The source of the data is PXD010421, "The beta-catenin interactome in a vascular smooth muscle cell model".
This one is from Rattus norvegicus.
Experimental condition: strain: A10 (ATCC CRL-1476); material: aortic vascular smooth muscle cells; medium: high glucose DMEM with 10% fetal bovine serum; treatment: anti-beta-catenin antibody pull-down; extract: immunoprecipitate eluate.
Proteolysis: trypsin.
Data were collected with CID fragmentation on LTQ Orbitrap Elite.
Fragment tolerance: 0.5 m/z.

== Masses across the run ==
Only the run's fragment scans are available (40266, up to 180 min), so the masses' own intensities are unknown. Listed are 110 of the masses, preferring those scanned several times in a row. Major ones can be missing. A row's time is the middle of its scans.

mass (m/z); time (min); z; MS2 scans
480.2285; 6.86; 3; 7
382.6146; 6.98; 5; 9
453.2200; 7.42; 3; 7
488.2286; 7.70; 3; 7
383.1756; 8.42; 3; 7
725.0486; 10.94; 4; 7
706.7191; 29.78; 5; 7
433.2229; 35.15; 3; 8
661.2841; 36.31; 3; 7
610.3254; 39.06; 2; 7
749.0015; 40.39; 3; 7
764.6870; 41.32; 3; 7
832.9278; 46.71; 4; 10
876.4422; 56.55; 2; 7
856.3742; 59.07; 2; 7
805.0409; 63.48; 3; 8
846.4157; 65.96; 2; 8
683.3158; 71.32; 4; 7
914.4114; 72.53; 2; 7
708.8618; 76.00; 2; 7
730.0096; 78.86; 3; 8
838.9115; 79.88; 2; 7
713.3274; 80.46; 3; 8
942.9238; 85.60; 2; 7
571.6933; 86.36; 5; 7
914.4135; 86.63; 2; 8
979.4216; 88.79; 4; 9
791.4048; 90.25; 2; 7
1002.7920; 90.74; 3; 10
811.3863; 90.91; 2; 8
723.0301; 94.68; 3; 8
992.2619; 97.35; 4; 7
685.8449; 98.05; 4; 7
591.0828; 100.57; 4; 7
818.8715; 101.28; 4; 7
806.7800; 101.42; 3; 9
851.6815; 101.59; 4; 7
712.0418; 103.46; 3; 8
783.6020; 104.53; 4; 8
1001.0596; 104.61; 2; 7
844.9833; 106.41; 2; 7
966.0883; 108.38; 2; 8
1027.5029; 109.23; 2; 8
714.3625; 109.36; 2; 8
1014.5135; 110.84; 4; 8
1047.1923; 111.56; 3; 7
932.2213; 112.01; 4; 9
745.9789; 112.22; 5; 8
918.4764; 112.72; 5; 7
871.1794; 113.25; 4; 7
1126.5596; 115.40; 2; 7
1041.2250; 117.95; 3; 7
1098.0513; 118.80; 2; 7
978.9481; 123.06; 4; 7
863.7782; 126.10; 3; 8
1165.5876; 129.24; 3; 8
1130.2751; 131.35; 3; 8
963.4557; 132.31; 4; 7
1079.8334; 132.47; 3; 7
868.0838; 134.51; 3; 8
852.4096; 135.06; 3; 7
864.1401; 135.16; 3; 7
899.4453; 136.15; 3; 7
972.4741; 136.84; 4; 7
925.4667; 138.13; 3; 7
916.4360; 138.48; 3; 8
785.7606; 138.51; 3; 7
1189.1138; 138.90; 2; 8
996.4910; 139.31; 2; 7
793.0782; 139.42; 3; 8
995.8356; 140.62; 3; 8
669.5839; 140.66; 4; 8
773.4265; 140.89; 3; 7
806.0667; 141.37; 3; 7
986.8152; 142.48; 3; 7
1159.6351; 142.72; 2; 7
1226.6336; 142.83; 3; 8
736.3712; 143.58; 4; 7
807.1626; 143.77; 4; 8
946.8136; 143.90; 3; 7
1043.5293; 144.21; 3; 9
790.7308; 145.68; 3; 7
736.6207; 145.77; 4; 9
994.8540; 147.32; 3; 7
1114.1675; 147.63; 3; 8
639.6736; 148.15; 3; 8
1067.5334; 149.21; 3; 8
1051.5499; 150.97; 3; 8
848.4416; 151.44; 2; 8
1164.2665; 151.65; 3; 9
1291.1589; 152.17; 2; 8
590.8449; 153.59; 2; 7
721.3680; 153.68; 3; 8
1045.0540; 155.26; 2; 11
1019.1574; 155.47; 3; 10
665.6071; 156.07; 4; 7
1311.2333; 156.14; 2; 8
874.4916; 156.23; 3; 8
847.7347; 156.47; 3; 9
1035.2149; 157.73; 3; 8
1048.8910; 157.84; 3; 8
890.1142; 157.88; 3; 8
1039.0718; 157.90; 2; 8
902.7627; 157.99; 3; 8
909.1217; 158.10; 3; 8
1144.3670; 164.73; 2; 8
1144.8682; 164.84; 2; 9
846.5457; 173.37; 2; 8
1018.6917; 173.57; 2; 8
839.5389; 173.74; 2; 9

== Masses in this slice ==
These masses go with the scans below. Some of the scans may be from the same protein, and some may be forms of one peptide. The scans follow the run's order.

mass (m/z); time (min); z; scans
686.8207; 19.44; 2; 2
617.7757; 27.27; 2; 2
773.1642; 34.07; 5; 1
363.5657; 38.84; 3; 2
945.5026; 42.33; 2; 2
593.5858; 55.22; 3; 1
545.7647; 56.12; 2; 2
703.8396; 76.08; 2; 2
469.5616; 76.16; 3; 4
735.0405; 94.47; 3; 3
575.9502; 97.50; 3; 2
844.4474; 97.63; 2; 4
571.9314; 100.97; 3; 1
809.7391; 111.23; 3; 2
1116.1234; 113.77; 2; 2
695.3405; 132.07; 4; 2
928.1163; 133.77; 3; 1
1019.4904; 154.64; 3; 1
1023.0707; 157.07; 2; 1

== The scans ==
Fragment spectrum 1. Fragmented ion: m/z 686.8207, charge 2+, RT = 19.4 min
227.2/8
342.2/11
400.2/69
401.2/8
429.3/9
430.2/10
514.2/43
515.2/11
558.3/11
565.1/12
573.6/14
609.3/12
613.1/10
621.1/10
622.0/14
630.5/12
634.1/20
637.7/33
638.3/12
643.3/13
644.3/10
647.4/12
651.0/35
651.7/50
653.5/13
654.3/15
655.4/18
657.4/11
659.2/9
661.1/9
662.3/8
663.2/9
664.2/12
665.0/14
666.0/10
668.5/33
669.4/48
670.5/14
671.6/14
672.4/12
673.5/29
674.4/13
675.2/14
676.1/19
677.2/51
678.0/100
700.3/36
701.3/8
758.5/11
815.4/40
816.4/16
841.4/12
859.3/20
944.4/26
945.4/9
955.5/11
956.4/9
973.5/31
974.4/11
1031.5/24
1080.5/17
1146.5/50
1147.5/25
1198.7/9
Proposed peptide: LLDSEDGENPQR
Posterior probability: 0.99
Other contenders: none
From: Mediator complex subunit 12 (Med12, A0A096MKF8)
Annotation: 400.2 = y3, 514.2 = y4, 643.3 = y5, 700.3 = y6, 815.4 = y7, 944.4 = y8, 1031.5 = y9, 1146.5 = y10, 630.5 = y11^2, 227.2 = b2, 342.2 = b3, 429.3 = b4, 558.3 = b5, 673.5 = b6, 859.3 = b8, 973.5 = b9, 1198.7 = b11, 655.4 = b6-H2O, 841.4 = b8-H2O, 955.5 = b9-H2O, 678.0 = prec-H2O^2, 515.2 = y4+i, 674.4 = b6+i, 701.3 = y6+i, 816.4 = y7+i, 945.4 = y8+i, 974.4 = b9+i, 1147.5 = y10+i

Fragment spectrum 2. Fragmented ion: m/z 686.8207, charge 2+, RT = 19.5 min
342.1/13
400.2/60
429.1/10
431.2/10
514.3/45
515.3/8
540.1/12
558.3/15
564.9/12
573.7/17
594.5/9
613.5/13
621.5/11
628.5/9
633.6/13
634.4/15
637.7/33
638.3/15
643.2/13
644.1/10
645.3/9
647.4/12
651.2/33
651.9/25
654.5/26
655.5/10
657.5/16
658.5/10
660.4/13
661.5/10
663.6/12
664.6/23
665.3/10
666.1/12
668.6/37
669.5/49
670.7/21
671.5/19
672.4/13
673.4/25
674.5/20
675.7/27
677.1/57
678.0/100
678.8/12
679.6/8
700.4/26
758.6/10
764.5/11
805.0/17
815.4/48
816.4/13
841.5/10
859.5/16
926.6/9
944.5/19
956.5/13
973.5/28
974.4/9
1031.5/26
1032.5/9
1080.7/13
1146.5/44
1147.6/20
Same precursor as scan 1 and at about the same time. Recurring here: scan 1's b9, y3, y4, y6, y7, y8, y9 and y10.
Proposed peptide: LLDSEDGENPQR
Posterior probability: 0.99
Other contenders: none
From: Mediator complex subunit 12 (Med12, A0A096MKF8)
Annotation: 400.2 = y3, 514.3 = y4, 700.4 = y6, 815.4 = y7, 944.5 = y8, 1031.5 = y9, 1146.5 = y10, 429.1 = b4, 558.3 = b5, 673.4 = b6, 859.5 = b8, 973.5 = b9, 841.5 = b8-H2O, 956.5 = b9-NH3, 678.0 = prec-H2O^2, 515.3 = y4+i, 816.4 = y7+i, 974.4 = b9+i, 1032.5 = y9+i, 1147.6 = y10+i

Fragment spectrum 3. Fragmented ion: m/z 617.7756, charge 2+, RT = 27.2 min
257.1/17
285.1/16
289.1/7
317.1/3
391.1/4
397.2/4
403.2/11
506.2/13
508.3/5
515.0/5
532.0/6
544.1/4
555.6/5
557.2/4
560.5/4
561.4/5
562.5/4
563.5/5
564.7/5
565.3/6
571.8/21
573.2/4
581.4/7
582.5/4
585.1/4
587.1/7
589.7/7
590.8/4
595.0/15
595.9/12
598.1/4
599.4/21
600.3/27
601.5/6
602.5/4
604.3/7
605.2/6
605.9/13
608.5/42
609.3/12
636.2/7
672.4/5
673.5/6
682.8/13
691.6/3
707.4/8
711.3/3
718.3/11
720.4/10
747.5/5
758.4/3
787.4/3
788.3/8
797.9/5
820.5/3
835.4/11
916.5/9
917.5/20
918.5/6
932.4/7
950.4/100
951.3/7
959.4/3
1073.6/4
Proposed peptide: [+57.0215]-NLDDTIDDEK
Posterior probability: 0.65
Other contenders: none
From: a variant or close relative of Polyadenylate-binding protein 1 (Pabpc1, Q9EPH8), if the peptide is right
Annotation: 391.1 = y3, 506.2 = y4, 720.4 = y6, 835.4 = y7, 950.4 = y8, 285.1 = b2, 959.4 = b8, 932.4 = y8-H2O, 711.3 = b6-H2O, 257.1 = a2, 608.5 = prec-H2O^2, 951.3 = y8+i

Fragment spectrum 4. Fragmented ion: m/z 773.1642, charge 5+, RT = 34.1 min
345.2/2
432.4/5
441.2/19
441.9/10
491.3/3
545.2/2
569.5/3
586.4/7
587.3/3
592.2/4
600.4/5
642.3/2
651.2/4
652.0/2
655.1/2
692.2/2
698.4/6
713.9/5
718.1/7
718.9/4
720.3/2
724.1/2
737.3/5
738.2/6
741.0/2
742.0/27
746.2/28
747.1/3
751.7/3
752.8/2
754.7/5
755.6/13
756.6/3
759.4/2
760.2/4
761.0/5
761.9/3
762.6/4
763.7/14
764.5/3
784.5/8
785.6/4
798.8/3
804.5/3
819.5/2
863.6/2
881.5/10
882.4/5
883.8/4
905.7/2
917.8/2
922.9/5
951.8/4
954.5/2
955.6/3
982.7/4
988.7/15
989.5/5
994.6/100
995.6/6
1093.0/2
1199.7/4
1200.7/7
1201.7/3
Proposed peptide: NRPGLSYHYAHSHLAEEEGEDKEDSQPPTPVSQR isolated at M+1
Posterior probability: 0.80
Other contenders: none
From: D4, zinc and double PHD fingers family 2 (Predicted) (Dpf2, A6HZB0), if the peptide is right
Annotation: 586.4 = y5, 784.5 = y7, 881.5 = y8, 441.2 = y8^2, 994.6 = b26^3, 587.3 = y5+i, 785.6 = y7+i, 882.4 = y8+i

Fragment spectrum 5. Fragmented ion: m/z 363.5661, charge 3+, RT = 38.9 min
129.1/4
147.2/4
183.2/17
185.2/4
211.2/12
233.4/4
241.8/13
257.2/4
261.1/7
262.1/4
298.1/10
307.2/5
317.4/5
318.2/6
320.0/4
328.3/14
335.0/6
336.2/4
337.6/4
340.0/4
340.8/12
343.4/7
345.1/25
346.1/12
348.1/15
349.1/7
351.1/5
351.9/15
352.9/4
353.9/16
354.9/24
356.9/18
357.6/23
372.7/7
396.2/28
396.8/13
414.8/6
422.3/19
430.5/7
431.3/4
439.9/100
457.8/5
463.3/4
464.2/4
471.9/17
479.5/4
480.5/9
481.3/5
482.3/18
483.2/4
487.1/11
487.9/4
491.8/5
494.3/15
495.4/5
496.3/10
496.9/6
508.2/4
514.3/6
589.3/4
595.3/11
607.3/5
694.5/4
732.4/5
Proposed peptide: PLSPVLHVVK
Posterior probability: 0.99
Other contenders: none
From: SEC24 homolog B, COPII coat complex component (Sec24b, A0ABK0LR69)
Annotation: 147.2 = y1, 345.1 = y3, 482.3 = y4, 241.8 = y4^2, 595.3 = y5, 694.5 = y6, 348.1 = y6^2, 396.2 = y7^2, 439.9 = y8^2, 496.3 = y9^2, 211.2 = b2, 494.3 = b5, 607.3 = b6, 372.7 = b7^2, 422.3 = b8^2, 471.9 = b9^2, 129.1 = y1-H2O, 464.2 = y4-H2O, 589.3 = b6-H2O, 183.2 = a2, 298.1 = b3 or y5^2, 357.6 = prec-H2O^3, 483.2 = y4+i, 495.4 = b5+i

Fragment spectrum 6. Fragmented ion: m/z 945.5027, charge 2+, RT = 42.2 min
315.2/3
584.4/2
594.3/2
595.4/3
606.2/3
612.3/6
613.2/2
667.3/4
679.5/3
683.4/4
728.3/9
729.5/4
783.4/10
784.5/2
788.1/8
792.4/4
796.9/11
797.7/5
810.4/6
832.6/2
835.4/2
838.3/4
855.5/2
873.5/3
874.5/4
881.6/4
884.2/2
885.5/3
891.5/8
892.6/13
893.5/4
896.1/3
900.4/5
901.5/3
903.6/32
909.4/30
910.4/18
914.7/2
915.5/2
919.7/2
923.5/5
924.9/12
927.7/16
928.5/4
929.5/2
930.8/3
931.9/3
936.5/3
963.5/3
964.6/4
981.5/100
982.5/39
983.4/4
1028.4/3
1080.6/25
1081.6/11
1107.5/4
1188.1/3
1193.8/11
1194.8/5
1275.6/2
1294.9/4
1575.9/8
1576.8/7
Proposed peptide: APEPNSTLVPTPTAAQPAK
Posterior probability: 0.99
Other contenders: none
From: SEC24 homolog B, COPII coat complex component (Sec24b, A0ABK0LR69)
Annotation: 315.2 = y3, 783.4 = y8, 981.5 = y10, 1080.6 = y11, 1193.8 = y12, 1294.9 = y13, 796.9 = y16^2, 810.4 = b8, 909.4 = b9, 1107.5 = b11, 963.5 = y10-H2O, 792.4 = b8-H2O, 891.5 = b9-H2O, 936.5 = prec-H2O^2, 784.5 = y8+i, 910.4 = b9+i, 982.5 = y10+i, 1081.6 = y11+i, 1194.8 = y12+i

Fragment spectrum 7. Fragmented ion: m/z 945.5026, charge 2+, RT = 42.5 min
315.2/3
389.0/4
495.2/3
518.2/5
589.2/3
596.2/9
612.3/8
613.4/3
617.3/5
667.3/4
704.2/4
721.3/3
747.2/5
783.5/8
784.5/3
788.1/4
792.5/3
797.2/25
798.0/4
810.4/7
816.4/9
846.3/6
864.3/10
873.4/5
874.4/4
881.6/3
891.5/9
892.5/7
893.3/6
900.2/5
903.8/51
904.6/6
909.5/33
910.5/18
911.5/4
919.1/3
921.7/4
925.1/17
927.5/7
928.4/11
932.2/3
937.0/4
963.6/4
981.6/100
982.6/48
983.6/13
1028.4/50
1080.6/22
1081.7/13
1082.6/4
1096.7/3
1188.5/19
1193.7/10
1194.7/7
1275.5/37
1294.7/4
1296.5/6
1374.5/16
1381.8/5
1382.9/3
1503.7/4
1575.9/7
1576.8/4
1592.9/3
The same precursor as scan 6 and at about the same time. Shared peaks include that scan's b9, y3, y8, y10, y11, y12, y13 and y16^2.
Proposed peptide: APEPNSTLVPTPTAAQPAK
Posterior probability: 0.90
Other contenders: none
From: SEC24 homolog B, COPII coat complex component (Sec24b, A0ABK0LR69)
Annotation: 315.2 = y3, 783.5 = y8, 981.6 = y10, 1080.6 = y11, 1193.7 = y12, 1294.7 = y13, 1381.8 = y14, 1592.9 = y16, 797.2 = y16^2, 596.2 = b6, 810.4 = b8, 909.5 = b9, 963.6 = y10-H2O, 792.5 = b8-H2O, 891.5 = b9-H2O, 784.5 = y8+i, 910.5 = b9+i, 982.6 = y10+i, 1081.7 = y11+i, 1194.7 = y12+i, 1382.9 = y14+i

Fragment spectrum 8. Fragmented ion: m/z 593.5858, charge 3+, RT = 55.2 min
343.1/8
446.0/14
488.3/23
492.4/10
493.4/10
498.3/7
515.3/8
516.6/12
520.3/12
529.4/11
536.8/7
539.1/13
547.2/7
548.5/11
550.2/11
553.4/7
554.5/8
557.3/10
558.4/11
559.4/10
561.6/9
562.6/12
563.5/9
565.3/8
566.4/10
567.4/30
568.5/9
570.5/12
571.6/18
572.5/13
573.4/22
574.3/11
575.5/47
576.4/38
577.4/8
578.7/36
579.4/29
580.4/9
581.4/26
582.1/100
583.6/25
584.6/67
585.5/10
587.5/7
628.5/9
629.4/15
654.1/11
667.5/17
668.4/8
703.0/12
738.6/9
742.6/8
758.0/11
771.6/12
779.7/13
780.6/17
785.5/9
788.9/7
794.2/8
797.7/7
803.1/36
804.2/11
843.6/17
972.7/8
Proposed peptide: GYGFVHFETQEAAER and a calcium ion in place of two protons (+37.947 Da), position not fixed by the fragments
Posterior probability: 0.90
Other contenders: none
From: Polyadenylate-binding protein 1 (Pabpc1, Q9EPH8)
Annotation: 446.0 = y4, 575.5 = y5, 779.7 = y13^2, 488.3 = b8^2, 803.1 = b14^2, 703.0 = y6 or b12^2, 587.5 = prec-H2O^3

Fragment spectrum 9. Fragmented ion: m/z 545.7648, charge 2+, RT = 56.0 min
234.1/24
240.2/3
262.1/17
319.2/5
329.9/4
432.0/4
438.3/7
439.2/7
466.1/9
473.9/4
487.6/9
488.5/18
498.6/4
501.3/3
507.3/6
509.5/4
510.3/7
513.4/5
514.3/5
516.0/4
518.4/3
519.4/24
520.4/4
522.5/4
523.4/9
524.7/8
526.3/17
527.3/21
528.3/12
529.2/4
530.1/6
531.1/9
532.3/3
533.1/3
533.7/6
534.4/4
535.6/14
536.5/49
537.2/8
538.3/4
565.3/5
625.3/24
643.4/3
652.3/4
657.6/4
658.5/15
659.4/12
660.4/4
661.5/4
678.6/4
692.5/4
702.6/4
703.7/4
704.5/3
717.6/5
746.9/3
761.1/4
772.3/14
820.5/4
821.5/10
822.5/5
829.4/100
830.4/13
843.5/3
Proposed peptide: [+57.0215]-GFGFVSYEK
Posterior probability: 0.85
Other contenders: none
From: a variant or close relative of Polyadenylate-binding protein 1 (Pabpc1, Q9EPH8)
Annotation: 439.2 = y3, 526.3 = y4, 625.3 = y5, 772.3 = y6, 829.4 = y7, 262.1 = b2, 319.2 = b3, 466.1 = b4, 565.3 = b5, 652.3 = b6, 234.1 = a2, 536.5 = prec-H2O^2, 830.4 = y7+i

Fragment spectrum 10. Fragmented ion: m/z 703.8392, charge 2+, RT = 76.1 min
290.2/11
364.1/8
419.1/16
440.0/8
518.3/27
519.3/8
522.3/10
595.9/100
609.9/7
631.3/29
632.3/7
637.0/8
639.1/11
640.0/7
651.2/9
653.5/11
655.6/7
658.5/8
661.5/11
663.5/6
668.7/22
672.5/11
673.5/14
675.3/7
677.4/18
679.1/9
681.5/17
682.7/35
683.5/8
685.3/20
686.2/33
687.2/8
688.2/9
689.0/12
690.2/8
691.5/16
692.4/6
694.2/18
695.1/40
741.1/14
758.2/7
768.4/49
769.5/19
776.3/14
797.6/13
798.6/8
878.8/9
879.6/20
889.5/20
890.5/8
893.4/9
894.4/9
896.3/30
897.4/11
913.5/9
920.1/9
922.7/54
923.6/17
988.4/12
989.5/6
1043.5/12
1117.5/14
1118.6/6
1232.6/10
Proposed peptide: TDFFQHLVEDR
Posterior probability: 0.99
Other contenders: none
From: SEC24 homolog B, COPII coat complex component (Sec24b, A0ABK0LR69)
Annotation: 290.2 = y2, 419.1 = y3, 518.3 = y4, 631.3 = y5, 768.4 = y6, 896.3 = y7, 1043.5 = y8, 522.3 = y8^2, 595.9 = y9^2, 653.5 = y10^2, 364.1 = b3, 776.3 = b6, 889.5 = b7, 988.4 = b8, 1117.5 = b9, 1232.6 = b10, 695.1 = prec-H2O^2, 519.3 = y4+i, 632.3 = y5+i, 769.5 = y6+i, 890.5 = b7+i, 897.4 = y7+i, 989.5 = b8+i, 1118.6 = b9+i

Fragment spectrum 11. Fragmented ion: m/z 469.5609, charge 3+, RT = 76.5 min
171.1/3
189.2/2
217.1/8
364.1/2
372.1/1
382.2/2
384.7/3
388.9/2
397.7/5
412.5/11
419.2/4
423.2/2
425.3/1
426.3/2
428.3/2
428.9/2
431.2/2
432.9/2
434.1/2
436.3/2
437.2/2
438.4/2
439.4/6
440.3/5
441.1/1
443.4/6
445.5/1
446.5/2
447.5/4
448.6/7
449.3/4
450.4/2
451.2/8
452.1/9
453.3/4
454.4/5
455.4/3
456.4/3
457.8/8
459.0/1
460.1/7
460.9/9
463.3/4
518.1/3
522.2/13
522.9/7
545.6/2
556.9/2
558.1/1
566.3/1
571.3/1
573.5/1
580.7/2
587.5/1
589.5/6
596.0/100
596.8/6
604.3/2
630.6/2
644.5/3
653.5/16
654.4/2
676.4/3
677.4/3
The same neutral mass as scan 10, at another charge and at about the same time. Shared peaks include scan 10's b3, y3, y8^2, y9^2 and y10^2.
Proposed peptide: TDFFQHLVEDR
Posterior probability: 0.99
Other contenders: none
From: SEC24 homolog B, COPII coat complex component (Sec24b, A0ABK0LR69)
Annotation: 419.2 = y3, 384.7 = y6^2, 522.2 = y8^2, 596.0 = y9^2, 653.5 = y10^2, 217.1 = b2, 364.1 = b3, 189.2 = a2

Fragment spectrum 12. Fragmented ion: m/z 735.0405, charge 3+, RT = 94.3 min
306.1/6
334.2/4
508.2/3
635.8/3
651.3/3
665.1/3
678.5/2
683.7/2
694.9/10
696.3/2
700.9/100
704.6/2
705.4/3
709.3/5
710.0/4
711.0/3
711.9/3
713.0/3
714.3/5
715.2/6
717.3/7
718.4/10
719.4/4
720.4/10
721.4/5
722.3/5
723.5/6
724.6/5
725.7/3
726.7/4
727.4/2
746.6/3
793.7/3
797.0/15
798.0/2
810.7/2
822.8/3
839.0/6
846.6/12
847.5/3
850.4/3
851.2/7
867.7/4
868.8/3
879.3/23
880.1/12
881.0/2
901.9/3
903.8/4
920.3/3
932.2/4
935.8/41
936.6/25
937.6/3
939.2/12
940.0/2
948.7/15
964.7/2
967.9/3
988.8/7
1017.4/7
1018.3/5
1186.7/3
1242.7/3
Proposed peptide: [+57.0215]-LYIGNLSDHAGPADLESVFK
Posterior probability: 0.35
Other contenders: none
From: Insulin-like growth factor 2, binding protein 3 (Igf2bp3, A6K0K4), if the peptide is right
Annotation: 635.8 = y12^2, 850.4 = y16^2, 879.3 = y17^2, 935.8 = y18^2, 334.2 = b2, 705.4 = y6-NH3, 306.1 = a2

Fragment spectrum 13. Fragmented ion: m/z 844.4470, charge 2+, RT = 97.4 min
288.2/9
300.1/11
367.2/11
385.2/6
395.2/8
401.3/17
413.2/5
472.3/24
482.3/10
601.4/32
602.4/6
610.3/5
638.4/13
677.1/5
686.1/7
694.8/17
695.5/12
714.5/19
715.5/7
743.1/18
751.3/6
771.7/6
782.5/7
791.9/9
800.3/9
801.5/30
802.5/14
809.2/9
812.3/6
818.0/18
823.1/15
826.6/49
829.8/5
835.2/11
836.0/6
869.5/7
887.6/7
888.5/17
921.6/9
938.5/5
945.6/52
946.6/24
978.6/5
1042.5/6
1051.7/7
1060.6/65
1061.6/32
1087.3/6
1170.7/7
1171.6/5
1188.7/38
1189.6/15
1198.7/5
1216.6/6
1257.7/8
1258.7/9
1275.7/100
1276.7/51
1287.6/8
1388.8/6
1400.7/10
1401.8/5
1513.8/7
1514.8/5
Proposed peptide: EGLISQDGSSLEALLR
Posterior probability: 0.99
Other contenders: none
From: D4, zinc and double PHD fingers family 2 (Predicted) (Dpf2, A6HZB0)
Annotation: 288.2 = y2, 401.3 = y3, 472.3 = y4, 601.4 = y5, 714.5 = y6, 801.5 = y7, 888.5 = y8, 945.6 = y9, 1060.6 = y10, 1188.7 = y11, 1275.7 = y12, 638.4 = y12^2, 1388.8 = y13, 694.8 = y13^2, 300.1 = b3, 413.2 = b4, 800.3 = b8, 887.6 = b9, 1216.6 = b12, 1287.6 = b13, 1400.7 = b14, 1513.8 = b15, 1042.5 = y10-H2O, 1170.7 = y11-H2O, 1257.7 = y12-H2O, 1258.7 = y12-NH3, 395.2 = b4-H2O, 482.3 = b5-H2O, 610.3 = b6-H2O, 782.5 = b8-H2O, 869.5 = b9-H2O, 1198.7 = b12-H2O, 385.2 = a4, 602.4 = y5+i, 802.5 = y7+i, 946.6 = y9+i, 1061.6 = y10+i, 1189.6 = y11+i, 1276.7 = y12+i, 1401.8 = b14+i, 1514.8 = b15+i

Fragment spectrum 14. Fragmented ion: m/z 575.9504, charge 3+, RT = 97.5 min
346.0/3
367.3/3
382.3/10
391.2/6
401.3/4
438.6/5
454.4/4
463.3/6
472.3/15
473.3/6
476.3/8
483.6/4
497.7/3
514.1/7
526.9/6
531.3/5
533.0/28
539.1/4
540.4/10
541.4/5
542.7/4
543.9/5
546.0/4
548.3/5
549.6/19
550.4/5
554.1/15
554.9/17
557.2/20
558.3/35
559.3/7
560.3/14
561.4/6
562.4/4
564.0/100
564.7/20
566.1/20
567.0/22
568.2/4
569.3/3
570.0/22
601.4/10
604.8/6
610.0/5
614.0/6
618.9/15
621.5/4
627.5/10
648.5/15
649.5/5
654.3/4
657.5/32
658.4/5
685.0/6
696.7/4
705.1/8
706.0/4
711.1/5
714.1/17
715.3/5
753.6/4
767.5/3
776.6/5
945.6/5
Compared with scan 13, the neutral mass is about 37.95 Da heavier. Recurring here: that scan's y4, y5 and y9. Shifted by that mass, divided by the ion's charge: that scan's y12^2 to 657.5.
Proposed peptide: EGLISQDGSSLEALLR and a calcium ion in place of two protons (+37.947 Da), position not fixed by the fragments
Posterior probability: 0.90
Other contenders: none
From: D4, zinc and double PHD fingers family 2 (Predicted) (Dpf2, A6HZB0)
Annotation: 472.3 = y4, 601.4 = y5, 945.6 = y9, 549.6 = y10^2, 657.5 = y12^2, 648.5 = y12-H2O^2, 618.9 = b12-H2O^2, 714.1 = y13^2 or y6, 570.0 = prec-H2O^3

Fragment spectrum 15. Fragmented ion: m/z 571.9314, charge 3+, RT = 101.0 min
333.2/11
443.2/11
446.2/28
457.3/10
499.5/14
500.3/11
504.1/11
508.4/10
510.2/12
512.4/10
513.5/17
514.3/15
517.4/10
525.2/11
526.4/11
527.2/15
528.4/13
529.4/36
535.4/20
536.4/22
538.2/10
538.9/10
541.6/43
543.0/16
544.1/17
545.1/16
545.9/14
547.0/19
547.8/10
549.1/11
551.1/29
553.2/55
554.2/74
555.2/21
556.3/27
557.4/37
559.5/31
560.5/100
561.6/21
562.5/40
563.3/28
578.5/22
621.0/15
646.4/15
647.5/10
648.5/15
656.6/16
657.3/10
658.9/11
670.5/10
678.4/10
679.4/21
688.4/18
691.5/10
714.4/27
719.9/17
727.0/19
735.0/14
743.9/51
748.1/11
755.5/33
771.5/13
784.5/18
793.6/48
Proposed peptide: GAGTDEAC[+57.0215]LIEILASR + a calcium ion in place of two protons (+37.947 Da) (site open)
Posterior probability: 0.90
Other contenders: none
From: Annexin (Anxa11, F7FLB7)
Annotation: 333.2 = y3, 446.2 = y4, 559.5 = y5, 688.4 = y6, 714.4 = y12^2, 793.6 = y14^2, 457.3 = b9^2, 578.5 = b11^2, 691.5 = b13^2, 727.0 = b14^2

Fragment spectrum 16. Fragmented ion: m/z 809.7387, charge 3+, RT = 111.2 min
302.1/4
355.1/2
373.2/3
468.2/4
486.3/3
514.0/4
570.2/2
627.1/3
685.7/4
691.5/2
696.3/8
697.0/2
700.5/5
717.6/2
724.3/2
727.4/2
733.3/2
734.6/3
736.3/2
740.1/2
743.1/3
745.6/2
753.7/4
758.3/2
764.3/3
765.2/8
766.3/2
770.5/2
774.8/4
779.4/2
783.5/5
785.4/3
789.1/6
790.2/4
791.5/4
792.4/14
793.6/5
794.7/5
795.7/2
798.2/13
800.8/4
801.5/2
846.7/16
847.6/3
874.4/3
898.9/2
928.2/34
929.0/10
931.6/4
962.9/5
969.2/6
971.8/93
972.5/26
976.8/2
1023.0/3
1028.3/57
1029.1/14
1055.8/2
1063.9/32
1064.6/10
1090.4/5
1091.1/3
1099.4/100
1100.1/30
Proposed peptide: TEAALSYYEFLIHVQQQVC[+57.0215]K
Posterior probability: 0.99
Other contenders: none
From: SEC24 homolog B, COPII coat complex component (Sec24b, A0ABK0LR69)
Annotation: 700.5 = y11^2, 846.7 = y13^2, 928.2 = y14^2, 971.8 = y15^2, 1063.9 = y17^2, 1099.4 = y18^2, 302.1 = b3, 373.2 = b4, 486.3 = b5, 736.3 = b7, 468.2 = b5-H2O, 1028.3 = y16^2 or b9

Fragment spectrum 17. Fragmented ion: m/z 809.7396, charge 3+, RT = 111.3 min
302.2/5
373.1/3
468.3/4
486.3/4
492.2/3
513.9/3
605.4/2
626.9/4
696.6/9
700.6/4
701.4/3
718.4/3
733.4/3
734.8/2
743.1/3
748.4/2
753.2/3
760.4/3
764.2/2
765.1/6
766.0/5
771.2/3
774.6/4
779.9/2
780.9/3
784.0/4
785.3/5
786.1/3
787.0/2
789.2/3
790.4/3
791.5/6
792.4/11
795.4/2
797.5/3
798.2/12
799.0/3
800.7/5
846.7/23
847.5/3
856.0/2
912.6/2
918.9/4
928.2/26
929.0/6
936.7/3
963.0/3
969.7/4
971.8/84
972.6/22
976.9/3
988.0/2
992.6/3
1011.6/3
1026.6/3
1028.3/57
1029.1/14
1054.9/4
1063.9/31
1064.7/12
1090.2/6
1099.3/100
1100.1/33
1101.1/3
The same precursor as scan 16 and at about the same time. Shared peaks include that scan's b3, b4, b5, y13^2, y14^2, y15^2, y17^2 and y18^2.
Proposed peptide: TEAALSYYEFLIHVQQQVC[+57.0215]K
Posterior probability: 0.99
Other contenders: none
From: SEC24 homolog B, COPII coat complex component (Sec24b, A0ABK0LR69)
Annotation: 1026.6 = y8, 626.9 = y10^2, 846.7 = y13^2, 928.2 = y14^2, 971.8 = y15^2, 1063.9 = y17^2, 1099.3 = y18^2, 302.2 = b3, 373.1 = b4, 486.3 = b5, 468.3 = b5-H2O, 1028.3 = y16^2 or b9

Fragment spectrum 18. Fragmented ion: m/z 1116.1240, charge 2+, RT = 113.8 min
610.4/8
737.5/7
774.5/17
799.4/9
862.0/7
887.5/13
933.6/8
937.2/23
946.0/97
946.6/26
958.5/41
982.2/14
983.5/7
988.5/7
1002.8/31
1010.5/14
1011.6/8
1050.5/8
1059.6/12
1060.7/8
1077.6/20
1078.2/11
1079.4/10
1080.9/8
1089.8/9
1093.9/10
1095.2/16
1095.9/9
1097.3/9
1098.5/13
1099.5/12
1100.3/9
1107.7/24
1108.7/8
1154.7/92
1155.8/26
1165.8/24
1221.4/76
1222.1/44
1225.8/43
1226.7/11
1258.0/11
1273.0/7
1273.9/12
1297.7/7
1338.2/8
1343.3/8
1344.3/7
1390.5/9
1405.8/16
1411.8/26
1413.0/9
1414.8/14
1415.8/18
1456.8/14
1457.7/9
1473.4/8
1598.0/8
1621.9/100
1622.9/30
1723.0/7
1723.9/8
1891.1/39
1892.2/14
Proposed peptide: NILPATPIWAPVPNLSAELSK
Posterior probability: 0.99
Other contenders: none
From: SEC24 homolog B, COPII coat complex component (Sec24b, A0ABK0LR69)
Annotation: 958.5 = y9, 1154.7 = y11, 1225.8 = y12, 1411.8 = y13, 1621.9 = y15, 1723.0 = y16, 862.0 = y16^2, 1891.1 = y18, 946.0 = y18^2, 1002.8 = y19^2, 610.4 = b6, 1077.6 = b10, 1598.0 = b15, 988.5 = b9-H2O, 1059.6 = b10-H2O, 1155.8 = y11+i, 1226.7 = y12+i, 1413.0 = y13+i, 1622.9 = y15+i, 1723.9 = y16+i, 1892.2 = y18+i

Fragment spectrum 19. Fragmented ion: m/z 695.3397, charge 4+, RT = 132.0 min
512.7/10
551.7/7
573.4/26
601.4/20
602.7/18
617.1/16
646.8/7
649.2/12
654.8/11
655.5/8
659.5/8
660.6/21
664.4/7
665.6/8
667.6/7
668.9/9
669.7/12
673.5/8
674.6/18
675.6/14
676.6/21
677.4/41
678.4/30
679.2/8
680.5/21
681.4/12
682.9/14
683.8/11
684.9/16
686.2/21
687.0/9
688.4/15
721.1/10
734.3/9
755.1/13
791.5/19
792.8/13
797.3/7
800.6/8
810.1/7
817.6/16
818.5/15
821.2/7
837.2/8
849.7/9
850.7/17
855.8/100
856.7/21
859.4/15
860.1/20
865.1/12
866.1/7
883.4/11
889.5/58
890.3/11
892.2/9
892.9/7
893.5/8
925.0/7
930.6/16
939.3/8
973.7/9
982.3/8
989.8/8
Proposed peptide: ITGMLLEIDNSELLHMLESPESLR with a calcium ion in place of two protons (+37.947 Da) (unlocalised)
Posterior probability: 0.40
Other contenders: none
From: Polyadenylate-binding protein 1 (Pabpc1, Q9EPH8), if the peptide is right
Annotation: 601.4 = y5, 688.4 = y6, 817.6 = y7, 930.6 = y8, 821.2 = y14^2, 855.8 = y22^3, 889.5 = y23^3, 734.3 = b13^2, 925.0 = b16^2

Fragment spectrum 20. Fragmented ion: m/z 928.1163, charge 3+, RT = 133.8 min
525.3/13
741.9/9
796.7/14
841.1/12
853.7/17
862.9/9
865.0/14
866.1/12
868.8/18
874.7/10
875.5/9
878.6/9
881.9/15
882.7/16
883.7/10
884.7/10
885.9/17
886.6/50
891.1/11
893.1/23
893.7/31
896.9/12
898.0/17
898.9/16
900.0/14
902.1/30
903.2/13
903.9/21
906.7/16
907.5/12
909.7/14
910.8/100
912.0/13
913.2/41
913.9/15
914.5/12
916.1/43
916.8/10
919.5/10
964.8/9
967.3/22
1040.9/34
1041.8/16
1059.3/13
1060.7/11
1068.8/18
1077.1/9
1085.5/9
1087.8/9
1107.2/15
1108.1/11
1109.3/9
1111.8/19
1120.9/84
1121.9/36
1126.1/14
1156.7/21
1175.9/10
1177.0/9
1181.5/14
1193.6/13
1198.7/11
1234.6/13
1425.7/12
Proposed peptide: EGENIC[+57.0215]FEVLDAVLPVLNNAHN[+0.9840]GEK
Posterior probability: 0.60
Other contenders: EGENIC[+57.0215]FEVLDAVLPVLN[+0.9840]NAHNGEK (0.10); EGENIC[+57.0215]FEVLDAVLPVLNN[+0.9840]AHNGEK (0.10)
The fragments leave the site open.
From: DNA topoisomerase (Top3b, D4A9Z2)
Annotation, assuming the first: 1193.6 = y11, 796.7 = y15^2, 967.3 = y18^2, 1040.9 = y19^2, 1120.9 = y20^2, 1234.6 = y22^2, 893.7 = b16^2

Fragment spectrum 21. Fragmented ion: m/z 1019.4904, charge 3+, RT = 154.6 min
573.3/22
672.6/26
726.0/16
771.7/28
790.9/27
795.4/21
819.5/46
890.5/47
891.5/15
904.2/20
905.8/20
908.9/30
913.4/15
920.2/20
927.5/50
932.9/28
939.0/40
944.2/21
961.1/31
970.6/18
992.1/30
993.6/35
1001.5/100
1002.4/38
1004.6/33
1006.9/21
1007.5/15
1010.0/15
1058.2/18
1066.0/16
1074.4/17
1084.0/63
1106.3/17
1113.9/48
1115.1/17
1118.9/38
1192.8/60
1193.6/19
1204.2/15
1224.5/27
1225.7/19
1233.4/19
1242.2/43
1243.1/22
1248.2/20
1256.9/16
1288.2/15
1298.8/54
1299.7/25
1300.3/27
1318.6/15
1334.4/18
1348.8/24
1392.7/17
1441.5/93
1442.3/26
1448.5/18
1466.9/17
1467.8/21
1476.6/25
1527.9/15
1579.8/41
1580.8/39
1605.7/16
Proposed peptide: EISFDTM[+15.9949]QQELQIGADDVEAFVIDAVR isolated at M+1
Posterior probability: 0.85
Other contenders: none
From: Eukaryotic translation initiation factor 3 subunit M (Eif3m, A6HNV6)
Annotation: 573.3 = y5, 672.6 = y6, 819.5 = y7, 890.5 = y8, 1118.9 = y10, 1348.8 = y12, 1476.6 = y14, 795.4 = y15^2, 1466.9 = b12, 1579.8 = b13, 1084.0 = b19^2, 1192.8 = b21^2, 1242.2 = b22^2, 1298.8 = b23^2, 1441.5 = b26^2, 891.5 = y8+i, 1580.8 = b13+i

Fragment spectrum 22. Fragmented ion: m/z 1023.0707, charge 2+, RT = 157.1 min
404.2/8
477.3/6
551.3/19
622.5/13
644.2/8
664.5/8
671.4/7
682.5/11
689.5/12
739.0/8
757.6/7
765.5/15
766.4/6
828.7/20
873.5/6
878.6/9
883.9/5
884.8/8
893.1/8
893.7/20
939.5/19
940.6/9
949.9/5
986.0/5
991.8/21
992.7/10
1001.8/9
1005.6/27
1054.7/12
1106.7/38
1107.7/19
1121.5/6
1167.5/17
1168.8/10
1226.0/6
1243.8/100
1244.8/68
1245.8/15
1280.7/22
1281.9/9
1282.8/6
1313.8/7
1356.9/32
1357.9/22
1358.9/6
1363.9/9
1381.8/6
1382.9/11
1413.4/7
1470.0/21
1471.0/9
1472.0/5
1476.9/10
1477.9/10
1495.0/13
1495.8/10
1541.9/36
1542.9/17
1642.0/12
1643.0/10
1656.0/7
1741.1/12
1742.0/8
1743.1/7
Proposed peptide: FLEGELIHDLLTIFVSAK
Posterior probability: 0.99
Other contenders: none
From: Eukaryotic translation initiation factor 3 subunit M (Eif3m, A6HNV6)
Annotation: 404.2 = y4, 551.3 = y5, 664.5 = y6, 765.5 = y7, 878.6 = y8, 991.8 = y9, 1106.7 = y10, 1243.8 = y11, 622.5 = y11^2, 1356.9 = y12, 1470.0 = y13, 1656.0 = y15, 828.7 = y15^2, 893.1 = y16^2, 949.9 = y17^2, 689.5 = b6, 939.5 = b8, 1054.7 = b9, 1167.5 = b10, 1280.7 = b11, 1381.8 = b12, 1495.0 = b13, 1642.0 = b14, 1741.1 = b15, 671.4 = b6-H2O, 1363.9 = b12-H2O, 1476.9 = b13-H2O, 766.4 = y7+i, 940.6 = b8+i, 992.7 = y9+i, 1107.7 = y10+i, 1244.8 = y11+i, 1357.9 = y12+i, 1471.0 = y13+i, 1477.9 = b13-H2O+i, 1495.8 = b13+i, 1643.0 = b14+i, 1742.0 = b15+i

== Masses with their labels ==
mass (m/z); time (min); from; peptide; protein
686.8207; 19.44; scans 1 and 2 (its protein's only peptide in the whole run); LLDSEDGENPQR; Med12 (rests on one peptide)
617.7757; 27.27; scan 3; [+57.0215]-NLDDTIDDEK (uncertain); a variant or close relative of Pabpc1, if the peptide is right
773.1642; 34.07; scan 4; NRPGLSYHYAHSHLAEEEGEDKEDSQPPTPVSQR isolated at M+1 (uncertain); Dpf2, if the peptide is right
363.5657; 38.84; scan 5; PLSPVLHVVK; Sec24b
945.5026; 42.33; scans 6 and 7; APEPNSTLVPTPTAAQPAK; Sec24b
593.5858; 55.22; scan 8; GYGFVHFETQEAAER and a calcium ion in place of two protons (+37.947 Da), position not fixed by the fragments; Pabpc1
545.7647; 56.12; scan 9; [+57.0215]-GFGFVSYEK; a variant or close relative of Pabpc1
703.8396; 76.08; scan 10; TDFFQHLVEDR; Sec24b
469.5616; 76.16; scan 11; TDFFQHLVEDR; Sec24b
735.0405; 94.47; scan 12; [+57.0215]-LYIGNLSDHAGPADLESVFK (only a guess); Igf2bp3, if the peptide is right
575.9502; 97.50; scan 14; EGLISQDGSSLEALLR with a calcium ion in place of two protons (+37.947 Da) (unlocalised); Dpf2
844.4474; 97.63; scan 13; EGLISQDGSSLEALLR; Dpf2
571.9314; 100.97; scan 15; GAGTDEAC[+57.0215]LIEILASR, carrying a calcium ion in place of two protons (+37.947 Da) at an undetermined site; Anxa11
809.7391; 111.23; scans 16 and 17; TEAALSYYEFLIHVQQQVC[+57.0215]K; Sec24b
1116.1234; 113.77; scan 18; NILPATPIWAPVPNLSAELSK; Sec24b
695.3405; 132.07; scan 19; ITGMLLEIDNSELLHMLESPESLR and a calcium ion in place of two protons (+37.947 Da), position not fixed by the fragments (only a guess); Pabpc1, if the peptide is right
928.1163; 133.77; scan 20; EGENIC[+57.0215]FEVLDAVLPVLNNAHN[+0.9840]GEK (site uncertain); Top3b
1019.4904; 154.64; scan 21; EISFDTM[+15.9949]QQELQIGADDVEAFVIDAVR isolated at M+1; Eif3m
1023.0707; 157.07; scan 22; FLEGELIHDLLTIFVSAK; Eif3m

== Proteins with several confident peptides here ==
- Scans 5, 6, 7, 10, 11, 16, 17 and 18: 5 peptides of SEC24 homolog B, COPII coat complex component (Sec24b, A0ABK0LR69). These scans cover residues 456-474, 548-568, 1238-1247 and 1254-1284 of its 1284 residues.
- Scans 8 and 9: 2 peptides of Polyadenylate-binding protein 1 (Pabpc1, Q9EPH8) or of its close relatives. Scans 3 and 19 may belong here too.
- Scans 21 and 22: 2 peptides of Eukaryotic translation initiation factor 3 subunit M (Eif3m, A6HNV6). These scans cover residues 231-248 and 291-317 of its 374 residues.